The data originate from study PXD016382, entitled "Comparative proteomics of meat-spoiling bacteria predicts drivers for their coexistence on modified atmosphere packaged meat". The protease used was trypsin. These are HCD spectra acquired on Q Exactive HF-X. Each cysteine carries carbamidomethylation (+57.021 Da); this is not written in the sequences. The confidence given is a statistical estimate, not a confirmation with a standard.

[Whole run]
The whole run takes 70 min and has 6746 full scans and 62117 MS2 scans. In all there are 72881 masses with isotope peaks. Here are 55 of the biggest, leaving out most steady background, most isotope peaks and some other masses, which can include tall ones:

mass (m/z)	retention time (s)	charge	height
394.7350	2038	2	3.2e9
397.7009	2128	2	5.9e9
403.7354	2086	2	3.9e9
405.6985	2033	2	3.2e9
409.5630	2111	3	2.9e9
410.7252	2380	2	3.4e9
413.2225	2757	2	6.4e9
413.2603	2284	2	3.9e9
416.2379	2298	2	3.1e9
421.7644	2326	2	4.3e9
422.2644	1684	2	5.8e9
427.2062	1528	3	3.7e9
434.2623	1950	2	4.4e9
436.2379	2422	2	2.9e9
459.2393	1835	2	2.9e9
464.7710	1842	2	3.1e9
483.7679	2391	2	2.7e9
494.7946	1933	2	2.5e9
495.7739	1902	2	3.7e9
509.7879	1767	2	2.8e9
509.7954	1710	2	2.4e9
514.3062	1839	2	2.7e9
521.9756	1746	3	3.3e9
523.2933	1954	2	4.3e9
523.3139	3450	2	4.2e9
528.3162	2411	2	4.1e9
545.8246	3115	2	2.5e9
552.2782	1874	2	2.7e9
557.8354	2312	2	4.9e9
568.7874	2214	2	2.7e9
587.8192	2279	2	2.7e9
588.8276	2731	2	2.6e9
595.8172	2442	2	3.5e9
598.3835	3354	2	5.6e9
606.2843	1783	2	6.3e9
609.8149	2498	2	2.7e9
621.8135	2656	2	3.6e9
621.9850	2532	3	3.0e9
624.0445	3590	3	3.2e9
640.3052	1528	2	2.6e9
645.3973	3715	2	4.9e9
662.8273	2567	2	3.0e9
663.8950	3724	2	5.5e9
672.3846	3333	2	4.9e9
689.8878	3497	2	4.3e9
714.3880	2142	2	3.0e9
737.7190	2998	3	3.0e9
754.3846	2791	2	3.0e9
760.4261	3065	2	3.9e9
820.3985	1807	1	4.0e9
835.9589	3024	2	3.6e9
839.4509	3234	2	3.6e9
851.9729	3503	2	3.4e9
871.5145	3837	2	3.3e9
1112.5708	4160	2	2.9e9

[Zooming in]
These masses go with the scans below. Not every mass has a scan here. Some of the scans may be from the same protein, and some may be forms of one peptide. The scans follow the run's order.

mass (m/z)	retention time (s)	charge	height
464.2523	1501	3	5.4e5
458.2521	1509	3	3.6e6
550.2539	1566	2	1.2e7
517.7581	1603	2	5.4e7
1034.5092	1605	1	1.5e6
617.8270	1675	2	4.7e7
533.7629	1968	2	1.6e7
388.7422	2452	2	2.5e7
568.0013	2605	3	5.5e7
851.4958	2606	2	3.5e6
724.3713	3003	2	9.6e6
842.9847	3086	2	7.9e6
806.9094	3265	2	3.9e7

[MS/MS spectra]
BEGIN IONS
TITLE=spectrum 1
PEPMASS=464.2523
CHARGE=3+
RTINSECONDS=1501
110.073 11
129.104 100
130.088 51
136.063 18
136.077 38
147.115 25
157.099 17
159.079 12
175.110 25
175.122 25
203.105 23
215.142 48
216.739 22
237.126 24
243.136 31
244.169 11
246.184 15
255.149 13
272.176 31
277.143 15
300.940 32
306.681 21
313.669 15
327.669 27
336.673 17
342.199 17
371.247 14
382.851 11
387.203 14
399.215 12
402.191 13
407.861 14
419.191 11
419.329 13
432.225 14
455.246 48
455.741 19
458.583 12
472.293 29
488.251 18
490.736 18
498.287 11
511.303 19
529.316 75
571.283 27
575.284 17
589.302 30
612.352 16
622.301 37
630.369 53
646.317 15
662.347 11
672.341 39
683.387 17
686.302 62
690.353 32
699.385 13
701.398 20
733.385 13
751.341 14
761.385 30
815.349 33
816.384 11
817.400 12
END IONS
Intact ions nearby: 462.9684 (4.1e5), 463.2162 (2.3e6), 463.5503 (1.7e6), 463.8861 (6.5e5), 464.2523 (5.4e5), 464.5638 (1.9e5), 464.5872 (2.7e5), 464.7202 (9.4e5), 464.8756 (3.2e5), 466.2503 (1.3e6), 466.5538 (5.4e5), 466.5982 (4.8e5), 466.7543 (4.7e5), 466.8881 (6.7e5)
Proposed peptide: RTETTTATGTVPR
Confidence: 99%
Other candidates: nothing close
What each peak is:
| m/z | ion |
|---|---|
| 529.32 | y5 |
| 630.37 | y6 |
| 672.34 | b6-H2O |
| 690.35 | b6 |
| 272.18 | y2 |
| 761.39 | b7 |
| 589.30 | b5 |
| 472.29 | y4 |
| 571.28 | b5-H2O |
| 175.12 | y1 |
| 306.68 | y6-H2O^2 |
| 701.40 | y7 |
| 511.30 | y5-H2O |
| 488.25 | b4 |
| 336.67 | b6-H2O^2 |
| 342.20 | y7-H2O^2 |
| 683.39 | y7-H2O |
| 612.35 | y6-H2O |
| 371.25 | y3 |
| 387.20 | b3 |
| 255.15 | y2-NH3 |
| 458.58 | prec-NH3^3 |

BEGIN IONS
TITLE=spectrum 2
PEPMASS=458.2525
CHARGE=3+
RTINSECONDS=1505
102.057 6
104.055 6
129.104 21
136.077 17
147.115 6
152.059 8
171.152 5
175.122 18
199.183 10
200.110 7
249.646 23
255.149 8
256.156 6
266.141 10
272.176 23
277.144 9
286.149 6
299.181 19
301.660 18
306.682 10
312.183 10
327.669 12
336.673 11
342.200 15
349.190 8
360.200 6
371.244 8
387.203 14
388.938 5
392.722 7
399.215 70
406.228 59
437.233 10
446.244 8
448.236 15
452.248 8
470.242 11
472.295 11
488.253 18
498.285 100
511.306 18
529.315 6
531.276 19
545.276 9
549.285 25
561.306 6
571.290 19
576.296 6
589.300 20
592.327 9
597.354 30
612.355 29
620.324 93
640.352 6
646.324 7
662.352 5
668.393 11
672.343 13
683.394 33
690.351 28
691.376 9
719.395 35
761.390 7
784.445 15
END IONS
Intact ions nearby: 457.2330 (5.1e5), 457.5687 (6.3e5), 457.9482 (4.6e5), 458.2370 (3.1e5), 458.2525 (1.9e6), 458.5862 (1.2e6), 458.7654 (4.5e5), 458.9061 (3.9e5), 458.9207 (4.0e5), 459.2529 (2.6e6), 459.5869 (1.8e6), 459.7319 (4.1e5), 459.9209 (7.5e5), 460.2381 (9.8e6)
Relative to scan 1, the neutral mass is about 18.00 Da lighter. Shared peaks include that scan's b5, b6, b7, y1, y2, y3, y4 and y5. Moved by the same mass: that scan's y6 to 612.36, y7 to 683.39.
Proposed peptide: RTETTTAT[Dehydrated]GTVPR
Confidence: 80%
Other candidates: RTETTTATGT[Dehydrated]VPR [10%]
Positional isomers that this scan does not fully resolve.
What each peak is for the first candidate:
| m/z | ion |
|---|---|
| 683.39 | y7 |
| 612.36 | y6 |
| 690.35 | b6 |
| 549.29 | y11-H2O^2 |
| 272.18 | y2 |
| 589.30 | b5 |
| 571.29 | b5-H2O |
| 511.31 | y5-H2O |
| 488.25 | b4 |
| 175.12 | y1 |
| 342.20 | y7^2 |
| 784.45 | y8 |
| 387.20 | b3 |
| 672.34 | b6-H2O |
| 336.67 | b6-H2O^2 |
| 470.24 | b4-H2O |
| 472.30 | y4 |
| 306.68 | y6^2 |
| 371.24 | y3 |
| 452.25 | prec-H2O^3 |
| 255.15 | y2-NH3 |
| 392.72 | y8^2 |
| 761.39 | b7 |
| 102.06 | immonium E |
| 529.32 | y5 |
| 561.31 | a5 |
| 256.16 | y5-H2O^2 |
| 286.15 | b5-H2O^2 |
| 662.35 | a6 |

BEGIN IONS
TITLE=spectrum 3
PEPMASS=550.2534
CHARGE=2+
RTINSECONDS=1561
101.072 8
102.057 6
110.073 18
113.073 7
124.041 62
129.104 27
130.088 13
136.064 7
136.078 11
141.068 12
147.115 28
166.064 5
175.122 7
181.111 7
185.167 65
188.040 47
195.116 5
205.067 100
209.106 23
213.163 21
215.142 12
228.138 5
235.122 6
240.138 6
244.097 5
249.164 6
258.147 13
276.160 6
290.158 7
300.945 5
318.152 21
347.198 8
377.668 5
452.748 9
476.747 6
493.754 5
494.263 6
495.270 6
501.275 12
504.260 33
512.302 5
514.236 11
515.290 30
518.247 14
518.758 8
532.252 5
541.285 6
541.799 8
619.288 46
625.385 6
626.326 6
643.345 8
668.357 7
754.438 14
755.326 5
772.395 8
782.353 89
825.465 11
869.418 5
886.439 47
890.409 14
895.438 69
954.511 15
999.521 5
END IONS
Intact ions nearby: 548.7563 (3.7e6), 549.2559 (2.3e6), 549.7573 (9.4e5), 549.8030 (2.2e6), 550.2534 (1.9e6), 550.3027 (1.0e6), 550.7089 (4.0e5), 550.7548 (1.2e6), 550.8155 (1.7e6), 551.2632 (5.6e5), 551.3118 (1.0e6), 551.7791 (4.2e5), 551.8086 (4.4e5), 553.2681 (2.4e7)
Proposed peptide: GM[Oxidation]IYDSQNR
Confidence: 99%
Other candidates: nothing close
What each peak is:
| m/z | ion |
|---|---|
| 205.07 | b2 |
| 782.35 | y6 |
| 895.44 | y7 |
| 619.29 | y5 |
| 504.26 | y4 |
| 318.15 | b3 |
| 141.07 | b2-CH4SO |
| 136.08 | immonium Y |
| 101.07 | immonium Q |
| 290.16 | a3 |
| 175.12 | y1 |
| 532.25 | b5-CH4SO |
Another precursor seems to contribute: VINEQPEAAK/2 at m/z 549.80, with y1 147.12, b2 213.16, y5 515.29, y7 772.40, y8 886.44, y9 999.52

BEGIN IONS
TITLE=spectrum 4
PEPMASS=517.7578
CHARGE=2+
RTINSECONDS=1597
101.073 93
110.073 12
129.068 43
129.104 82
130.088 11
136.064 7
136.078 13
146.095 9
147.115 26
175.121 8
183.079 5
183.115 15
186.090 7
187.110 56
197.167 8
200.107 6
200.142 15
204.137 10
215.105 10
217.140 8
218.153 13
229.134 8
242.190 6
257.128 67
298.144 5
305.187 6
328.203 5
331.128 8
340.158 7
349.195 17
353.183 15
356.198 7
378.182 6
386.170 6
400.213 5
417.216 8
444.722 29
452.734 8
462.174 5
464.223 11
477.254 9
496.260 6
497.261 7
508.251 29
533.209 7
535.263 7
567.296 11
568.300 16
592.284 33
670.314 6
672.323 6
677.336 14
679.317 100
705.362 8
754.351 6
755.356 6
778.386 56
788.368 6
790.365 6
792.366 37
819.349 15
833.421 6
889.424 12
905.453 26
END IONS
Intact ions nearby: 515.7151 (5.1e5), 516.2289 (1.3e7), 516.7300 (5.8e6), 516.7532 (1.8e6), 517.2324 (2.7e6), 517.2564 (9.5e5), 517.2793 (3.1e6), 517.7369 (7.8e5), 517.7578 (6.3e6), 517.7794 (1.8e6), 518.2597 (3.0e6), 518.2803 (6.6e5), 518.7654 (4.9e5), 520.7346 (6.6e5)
Proposed peptide: GAQVSGADMAK
Confidence: 99%
Other candidates: nothing close
What each peak is:
| m/z | ion |
|---|---|
| 679.32 | y7 |
| 101.07 | a2 |
| 129.10 | y1-H2O |
| 257.13 | b3 |
| 778.39 | y8 |
| 187.11 | internal VS |
| 129.07 | b2 |
| 592.28 | y6 |
| 444.72 | y9-H2O^2 |
| 147.12 | y1 |
| 349.20 | y3 |
| 200.14 | y2-H2O |
| 218.15 | y2 |
| 889.42 | y9-NH3 |
| 130.09 | y1-NH3 |
| 464.22 | y4 |
| 229.13 | a3 |
| 331.13 | internal SGAD |
| 356.20 | b4 |
| 535.26 | y5 |
| 200.11 | internal AQ |
| 328.20 | a4 |

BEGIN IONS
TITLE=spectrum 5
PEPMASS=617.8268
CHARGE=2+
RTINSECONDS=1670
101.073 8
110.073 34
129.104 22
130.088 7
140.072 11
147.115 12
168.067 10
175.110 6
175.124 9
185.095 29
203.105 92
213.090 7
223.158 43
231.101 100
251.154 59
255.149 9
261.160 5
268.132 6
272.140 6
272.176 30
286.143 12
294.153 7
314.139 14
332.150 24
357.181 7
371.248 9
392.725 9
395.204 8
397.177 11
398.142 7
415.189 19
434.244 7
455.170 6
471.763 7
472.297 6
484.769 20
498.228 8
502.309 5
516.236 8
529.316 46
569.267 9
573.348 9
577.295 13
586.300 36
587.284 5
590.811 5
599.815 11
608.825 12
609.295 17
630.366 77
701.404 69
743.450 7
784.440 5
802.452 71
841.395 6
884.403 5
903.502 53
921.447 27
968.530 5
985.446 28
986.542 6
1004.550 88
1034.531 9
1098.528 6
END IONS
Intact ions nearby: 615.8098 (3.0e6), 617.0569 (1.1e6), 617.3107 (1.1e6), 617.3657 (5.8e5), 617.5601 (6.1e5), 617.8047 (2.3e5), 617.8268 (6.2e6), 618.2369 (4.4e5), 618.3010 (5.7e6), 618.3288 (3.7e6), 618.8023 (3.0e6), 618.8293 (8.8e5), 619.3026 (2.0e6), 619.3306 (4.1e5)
Compared with scan 1, the neutral mass is about 156.10 Da lighter. The peaks in common include that scan's y2, y3, y4, y5, y6 and y7. Moved by the same mass: scan 1's b3 to 231.10 (b2 here), b4 to 332.15 (b3 here).
Proposed peptide: TETTTATGTVPR
Confidence: 99%
Other candidates: nothing close
What each peak is:
| m/z | ion |
|---|---|
| 231.10 | b2 |
| 203.11 | a2 |
| 1004.55 | y10 |
| 630.37 | y6 |
| 802.45 | y8 |
| 701.40 | y7 |
| 903.50 | y9 |
| 529.32 | y5 |
| 272.18 | y2 |
| 332.15 | b3 |
| 415.19 | b4-H2O |
| 314.14 | b3-H2O |
| 608.83 | prec-H2O^2 |
| 392.73 | y8-H2O^2 |
| 255.15 | y2-NH3 |
| 371.25 | y3 |
| 516.24 | b5-H2O |
| 213.09 | b2-H2O |
| 472.30 | y4 |
| 986.54 | y10-H2O |
| 784.44 | y8-H2O |
Another precursor seems to contribute: HLTTDMAATM[Oxidation]K/2 at m/z 618.30, with y1 147.12, b2 251.15, y2 294.15, y3 395.20, b8 841.40, y8 884.40, y9 985.45, y10 1098.53

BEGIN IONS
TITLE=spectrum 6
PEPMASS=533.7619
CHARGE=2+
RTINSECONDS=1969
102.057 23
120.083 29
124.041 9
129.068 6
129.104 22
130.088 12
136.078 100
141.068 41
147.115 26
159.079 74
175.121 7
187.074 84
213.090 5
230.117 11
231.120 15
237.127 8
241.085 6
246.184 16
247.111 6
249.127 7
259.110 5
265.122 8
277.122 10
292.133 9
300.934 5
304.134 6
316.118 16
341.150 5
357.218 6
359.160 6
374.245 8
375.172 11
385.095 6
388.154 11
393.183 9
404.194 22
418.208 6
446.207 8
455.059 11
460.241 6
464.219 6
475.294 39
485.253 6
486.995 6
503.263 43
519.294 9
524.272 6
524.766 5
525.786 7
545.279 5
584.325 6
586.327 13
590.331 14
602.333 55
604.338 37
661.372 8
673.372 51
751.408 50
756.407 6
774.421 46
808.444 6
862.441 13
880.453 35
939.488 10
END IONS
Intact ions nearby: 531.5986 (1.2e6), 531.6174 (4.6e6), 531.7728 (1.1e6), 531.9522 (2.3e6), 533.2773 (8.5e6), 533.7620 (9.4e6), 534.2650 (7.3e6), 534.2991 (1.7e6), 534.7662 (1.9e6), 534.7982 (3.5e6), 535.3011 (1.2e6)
Proposed peptide: GEEFETQVK
Confidence: 99%
Other candidates: nothing close
What each peak is:
| m/z | ion |
|---|---|
| 187.07 | b2 |
| 159.08 | a2 |
| 751.41 | y6 |
| 475.29 | y4 |
| 604.34 | y5 |
| 880.45 | y7 |
| 120.08 | immonium F |
| 147.12 | y1 |
| 102.06 | immonium E |
| 129.10 | y1-H2O |
| 246.18 | y2 |
| 316.12 | b3 |
| 586.33 | y5-H2O |
| 862.44 | y7-H2O |
| 130.09 | y1-NH3 |
| 374.25 | y3 |
| 357.22 | y3-NH3 |
| 359.16 | internal ETQ |
| 341.15 | internal ETQ-H2O |
Another precursor seems to contribute: EEFAAAATTR/2 at m/z 533.77, with y1 175.12, y5 519.29, y6 590.33, y7 661.37, y8 808.44

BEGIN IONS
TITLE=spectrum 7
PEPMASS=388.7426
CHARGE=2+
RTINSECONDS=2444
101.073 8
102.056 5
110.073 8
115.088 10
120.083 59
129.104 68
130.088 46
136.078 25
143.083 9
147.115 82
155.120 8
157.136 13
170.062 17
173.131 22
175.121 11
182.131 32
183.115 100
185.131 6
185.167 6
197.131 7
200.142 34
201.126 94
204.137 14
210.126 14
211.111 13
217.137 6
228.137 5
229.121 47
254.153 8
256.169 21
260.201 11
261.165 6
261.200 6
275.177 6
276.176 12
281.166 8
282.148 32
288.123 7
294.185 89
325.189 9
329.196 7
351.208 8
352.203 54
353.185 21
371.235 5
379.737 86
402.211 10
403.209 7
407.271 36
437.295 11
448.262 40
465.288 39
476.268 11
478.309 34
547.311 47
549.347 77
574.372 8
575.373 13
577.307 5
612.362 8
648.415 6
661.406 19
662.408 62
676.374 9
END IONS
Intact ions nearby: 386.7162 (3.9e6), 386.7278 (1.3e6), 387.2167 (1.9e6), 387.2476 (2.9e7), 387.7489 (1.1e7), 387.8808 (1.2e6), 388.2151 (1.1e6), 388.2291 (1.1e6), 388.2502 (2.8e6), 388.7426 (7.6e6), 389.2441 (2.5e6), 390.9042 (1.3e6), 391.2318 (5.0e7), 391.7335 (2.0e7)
Proposed peptide: QVAAIFK
Confidence: 99%
Other candidates: nothing close
What each peak is:
| m/z | ion |
|---|---|
| 294.19 | y2 |
| 379.74 | prec-H2O^2 |
| 147.12 | y1 |
| 549.35 | y5 |
| 129.10 | y1-H2O |
| 120.08 | immonium F |
| 352.20 | b4-H2O |
| 130.09 | y1-NH3 |
| 465.29 | b5-H2O |
| 407.27 | y3 |
| 200.14 | a2 |
| 478.31 | y4 |
| 282.15 | b3-NH3 |
| 256.17 | internal AAI |
| 353.19 | b4-NH3 |
| 210.13 | b2-H2O |
| 211.11 | b2-NH3 |
| 157.14 | internal AI-CO |
| 276.18 | y2-H2O |
| 115.09 | internal AA-CO |
| 143.08 | internal AA |
| 612.36 | b6-H2O |
| 101.07 | a1 |
| 281.17 | b3-H2O |
| 648.42 | y6 |
| 275.18 | y5^2 |
| 261.17 | internal IF |
| 185.13 | internal AI |
| 228.14 | b2 |

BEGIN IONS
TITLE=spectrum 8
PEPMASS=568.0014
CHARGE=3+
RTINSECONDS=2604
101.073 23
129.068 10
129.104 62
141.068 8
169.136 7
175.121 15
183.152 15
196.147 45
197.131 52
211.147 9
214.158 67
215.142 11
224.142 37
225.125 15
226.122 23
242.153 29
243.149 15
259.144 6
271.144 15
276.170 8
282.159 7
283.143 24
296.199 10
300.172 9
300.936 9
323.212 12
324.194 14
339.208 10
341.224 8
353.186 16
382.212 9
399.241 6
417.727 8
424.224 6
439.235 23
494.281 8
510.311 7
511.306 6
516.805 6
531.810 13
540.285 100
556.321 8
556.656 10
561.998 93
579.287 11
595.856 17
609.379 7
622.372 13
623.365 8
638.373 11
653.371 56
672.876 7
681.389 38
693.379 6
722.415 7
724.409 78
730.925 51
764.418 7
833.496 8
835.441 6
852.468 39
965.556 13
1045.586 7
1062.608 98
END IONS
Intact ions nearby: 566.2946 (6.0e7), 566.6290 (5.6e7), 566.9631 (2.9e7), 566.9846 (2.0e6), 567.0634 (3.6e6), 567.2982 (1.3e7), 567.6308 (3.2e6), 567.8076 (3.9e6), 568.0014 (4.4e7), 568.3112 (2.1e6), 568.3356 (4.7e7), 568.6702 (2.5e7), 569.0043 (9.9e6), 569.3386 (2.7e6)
Proposed peptide: QLVGNKPLQAITYTR
Confidence: 99%
Other candidates: nothing close
What each peak is:
| m/z | ion |
|---|---|
| 540.29 | y4 |
| 1062.61 | y9 |
| 562.00 | prec-H2O^3 |
| 724.41 | y6 |
| 214.16 | a2 |
| 653.37 | y5 |
| 197.13 | internal IT-H2O |
| 730.93 | y13^2 |
| 852.47 | y7 |
| 681.39 | y12^2 |
| 224.14 | b2-H2O |
| 242.15 | b2 |
| 101.07 | a1 |
| 439.24 | y3 |
| 595.86 | y10^2 |
| 225.13 | b2-NH3 |
| 271.14 | internal VGN |
| 175.12 | y1 |
| 183.15 | internal PL-CO |
| 243.15 | internal NK |
| 324.19 | b3-NH3 |
| 531.81 | y9^2 |
| 622.37 | b6-H2O |
| 965.56 | y8 |
| 323.21 | b3-H2O |
| 215.14 | internal IT |
| 339.21 | internal PLQ |
| 211.15 | internal PL |
| 300.17 | internal GNK |
| 833.50 | b8-NH3 |
| 623.37 | b6-NH3 |
| 341.22 | b3 |
| 494.28 | b5-H2O |
| 276.17 | y2 |
| 672.88 | y12-NH3^2 |
| 722.42 | y13-NH3^2 |
| 1045.59 | y9-NH3 |
| 399.24 | internal VGNK |
| 259.14 | y2-NH3 |
| 516.81 | b10-NH3^2 |
| 835.44 | y7-NH3 |

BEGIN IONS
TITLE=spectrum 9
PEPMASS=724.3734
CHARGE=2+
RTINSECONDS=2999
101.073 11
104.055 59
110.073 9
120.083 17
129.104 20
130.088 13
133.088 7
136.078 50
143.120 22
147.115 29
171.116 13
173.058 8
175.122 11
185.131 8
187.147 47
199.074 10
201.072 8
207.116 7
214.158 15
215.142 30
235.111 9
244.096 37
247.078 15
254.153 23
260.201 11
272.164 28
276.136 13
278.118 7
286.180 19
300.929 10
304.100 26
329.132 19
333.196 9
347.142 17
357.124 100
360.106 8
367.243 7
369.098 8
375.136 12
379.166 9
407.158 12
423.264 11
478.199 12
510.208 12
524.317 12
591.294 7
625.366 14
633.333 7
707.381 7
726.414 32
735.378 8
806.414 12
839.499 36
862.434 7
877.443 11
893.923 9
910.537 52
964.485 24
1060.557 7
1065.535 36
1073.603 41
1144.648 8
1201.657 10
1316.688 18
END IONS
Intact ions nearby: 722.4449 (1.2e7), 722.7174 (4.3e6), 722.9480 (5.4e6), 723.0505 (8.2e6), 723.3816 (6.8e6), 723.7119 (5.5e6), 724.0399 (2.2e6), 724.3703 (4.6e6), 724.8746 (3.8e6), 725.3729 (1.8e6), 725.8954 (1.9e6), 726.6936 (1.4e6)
Proposed peptide: MN[Deamidated]GAYALTTTYIK
Confidence: 99%
Other candidates: nothing close
What each peak is:
| m/z | ion |
|---|---|
| 357.12 | b4-H2O |
| 104.06 | immonium M |
| 910.54 | y8 |
| 136.08 | immonium Y |
| 187.15 | internal LT-CO |
| 1073.60 | y9 |
| 244.10 | internal N[Deamidated]GA |
| 839.50 | y7 |
| 726.41 | y6 |
| 215.14 | internal LT |
| 147.12 | y1 |
| 304.10 | b3 |
| 129.10 | y1-H2O |
| 286.18 | internal ALT |
| 1316.69 | y12 |
| 347.14 | a4 |
| 247.08 | b2 |
| 625.37 | y5 |
| 130.09 | y1-NH3 |
| 375.14 | b4 |
| 524.32 | y4 |
| 260.20 | y2 |
| 423.26 | y3 |
| 1201.66 | y11 |
| 235.11 | internal AY |
| 173.06 | internal N[Deamidated]G |
| 185.13 | internal AL |
| 1144.65 | y10 |
| 207.12 | internal AY-CO |

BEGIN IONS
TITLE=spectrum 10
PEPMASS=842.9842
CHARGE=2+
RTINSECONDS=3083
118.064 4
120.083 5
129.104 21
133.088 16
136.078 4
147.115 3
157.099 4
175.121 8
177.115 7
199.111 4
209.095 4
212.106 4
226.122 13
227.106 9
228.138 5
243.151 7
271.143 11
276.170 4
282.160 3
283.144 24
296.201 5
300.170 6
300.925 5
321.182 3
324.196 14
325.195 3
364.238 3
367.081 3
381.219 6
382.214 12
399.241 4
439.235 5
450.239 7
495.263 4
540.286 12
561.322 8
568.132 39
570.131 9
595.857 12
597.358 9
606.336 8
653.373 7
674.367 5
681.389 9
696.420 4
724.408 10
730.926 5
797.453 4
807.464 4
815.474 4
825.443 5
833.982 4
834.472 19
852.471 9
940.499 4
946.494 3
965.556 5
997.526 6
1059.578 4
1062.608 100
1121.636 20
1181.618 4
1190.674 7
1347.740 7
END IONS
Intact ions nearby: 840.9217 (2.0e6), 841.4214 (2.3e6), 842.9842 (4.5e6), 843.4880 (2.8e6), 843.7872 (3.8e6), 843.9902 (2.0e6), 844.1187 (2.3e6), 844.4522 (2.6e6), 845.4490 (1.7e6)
Relative to scan 8, the neutral mass is about 17.03 Da lighter. Shared peaks include scan 8's y5, y6, y7, y8, y9, y10^2, y12^2 and y13^2. Shifted by that mass: that scan's b3 to 324.20.
Proposed peptide: [Gln->pyro-Glu]-QLVGNKPLQAITYTR
Confidence: 99%
Other candidates: nothing close
What each peak is:
| m/z | ion |
|---|---|
| 1062.61 | y9 |
| 129.10 | internal VG-CO |
| 834.47 | prec-NH3^2 |
| 324.20 | b3 |
| 595.86 | y10^2 |
| 540.29 | y4 |
| 271.14 | internal VGN |
| 724.41 | y6 |
| 681.39 | y12^2 |
| 852.47 | y7 |
| 606.34 | b6-NH3 |
| 175.12 | y1 |
| 243.15 | internal NK |
| 653.37 | y5 |
| 381.22 | b4 |
| 300.17 | internal GNK |
| 439.24 | y3 |
| 730.93 | y13^2 |
| 296.20 | a3 |
| 965.56 | y8 |
| 833.98 | prec-H2O^2 |
| 157.10 | internal VG |
| 276.17 | y2 |
| 495.26 | b5 |
| 399.24 | internal VGNK |
| 136.08 | immonium Y |
Another precursor seems to contribute: ILHTLTNM[Oxidation]GPSPEPNLTVLYSSK/3 at m/z 843.45, with y1 147.12, y3 321.18, b3 364.24, y7 797.45, b8 940.50, b9 997.53, y10 1121.64, b11 1181.62, y12 1347.74

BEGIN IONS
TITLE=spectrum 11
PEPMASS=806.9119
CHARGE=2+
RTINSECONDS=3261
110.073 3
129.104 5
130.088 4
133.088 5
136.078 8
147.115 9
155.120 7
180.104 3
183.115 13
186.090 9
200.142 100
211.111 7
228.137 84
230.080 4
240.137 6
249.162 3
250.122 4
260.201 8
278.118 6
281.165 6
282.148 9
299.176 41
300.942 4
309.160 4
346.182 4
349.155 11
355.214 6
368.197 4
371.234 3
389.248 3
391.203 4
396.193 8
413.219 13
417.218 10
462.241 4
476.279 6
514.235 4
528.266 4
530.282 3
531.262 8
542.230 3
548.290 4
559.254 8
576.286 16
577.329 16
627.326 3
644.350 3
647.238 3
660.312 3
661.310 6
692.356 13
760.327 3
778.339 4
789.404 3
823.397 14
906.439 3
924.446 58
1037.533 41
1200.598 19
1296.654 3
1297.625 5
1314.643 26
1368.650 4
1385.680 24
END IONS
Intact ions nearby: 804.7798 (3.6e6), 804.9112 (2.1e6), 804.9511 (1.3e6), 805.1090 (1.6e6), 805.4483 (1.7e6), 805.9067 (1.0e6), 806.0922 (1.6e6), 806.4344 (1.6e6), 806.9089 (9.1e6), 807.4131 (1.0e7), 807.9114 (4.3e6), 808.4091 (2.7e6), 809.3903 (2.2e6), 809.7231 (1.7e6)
Proposed peptide: NLANYITMDTSELK
Confidence: 99%
Other candidates: nothing close
What each peak is:
| m/z | ion |
|---|---|
| 200.14 | a2 |
| 228.14 | b2 |
| 924.45 | y8 |
| 1037.53 | y9 |
| 299.18 | b3 |
| 1314.64 | y11 |
| 1385.68 | y12 |
| 1200.60 | y10 |
| 576.29 | b5 |
| 577.33 | y5 |
| 823.40 | y7 |
| 413.22 | b4 |
| 692.36 | y6 |
| 349.16 | internal ANY |
| 186.09 | internal AN |
| 147.12 | y1 |
| 282.15 | b3-NH3 |
| 136.08 | immonium Y |
| 559.25 | b5-NH3 |
| 260.20 | y2 |
| 396.19 | b4-NH3 |
| 211.11 | b2-NH3 |
| 476.28 | y4 |
| 281.17 | b3-H2O |
| 278.12 | internal NY |
| 129.10 | y1-H2O |
| 1297.63 | y11-NH3 |
| 391.20 | internal NYI |
| 548.29 | a5 |
| 346.18 | internal ITM |
| 250.12 | internal NY-CO |
| 462.24 | internal LANY |
| 1368.65 | y12-NH3 |
| 130.09 | y1-NH3 |
| 371.23 | y3-H2O |
| 389.25 | y3 |
| 906.44 | y8-H2O |

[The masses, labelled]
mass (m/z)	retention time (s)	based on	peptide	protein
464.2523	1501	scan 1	RTETTTATGTVPR	Penicillin-binding protein (A0A7Z8CXM4)
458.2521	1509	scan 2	RTETTTAT[Dehydrated]GTVPR (site uncertain)	Penicillin-binding protein (A0A7Z8CXM4)
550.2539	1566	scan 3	GM[Oxidation]IYDSQNR	Penicillin-binding protein (A0A7Z8CXM4)
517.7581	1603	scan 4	GAQVSGADMAK	Penicillin-binding protein (A0A7Z8CXM4)
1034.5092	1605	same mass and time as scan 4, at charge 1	GAQVSGADMAK	Penicillin-binding protein (A0A7Z8CXM4)
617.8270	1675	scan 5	TETTTATGTVPR	Penicillin-binding protein (A0A7Z8CXM4)
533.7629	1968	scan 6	GEEFETQVK	Penicillin-binding protein (A0A7Z8CXM4)
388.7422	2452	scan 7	QVAAIFK	Penicillin-binding protein (A0A7Z8CXM4)
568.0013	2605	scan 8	QLVGNKPLQAITYTR	Penicillin-binding protein (A0A7Z8CXM4)
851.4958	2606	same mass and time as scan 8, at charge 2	QLVGNKPLQAITYTR	Penicillin-binding protein (A0A7Z8CXM4)
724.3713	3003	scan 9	MN[Deamidated]GAYALTTTYIK	Penicillin-binding protein (A0A7Z8CXM4)
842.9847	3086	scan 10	[Gln->pyro-Glu]-QLVGNKPLQAITYTR	Penicillin-binding protein (A0A7Z8CXM4)
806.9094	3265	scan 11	NLANYITMDTSELK	Penicillin-binding protein (A0A7Z8CXM4)

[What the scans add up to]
- Scans 1, 2, 3, 4, 5, 6, 7, 8, 9, 10 and 11: 9 peptides of Penicillin-binding protein (CKN69_12300, A0A7Z8CXM4). These scans cover residues 41-97, 101-114, 167-173 and 175-187 of its 676 residues.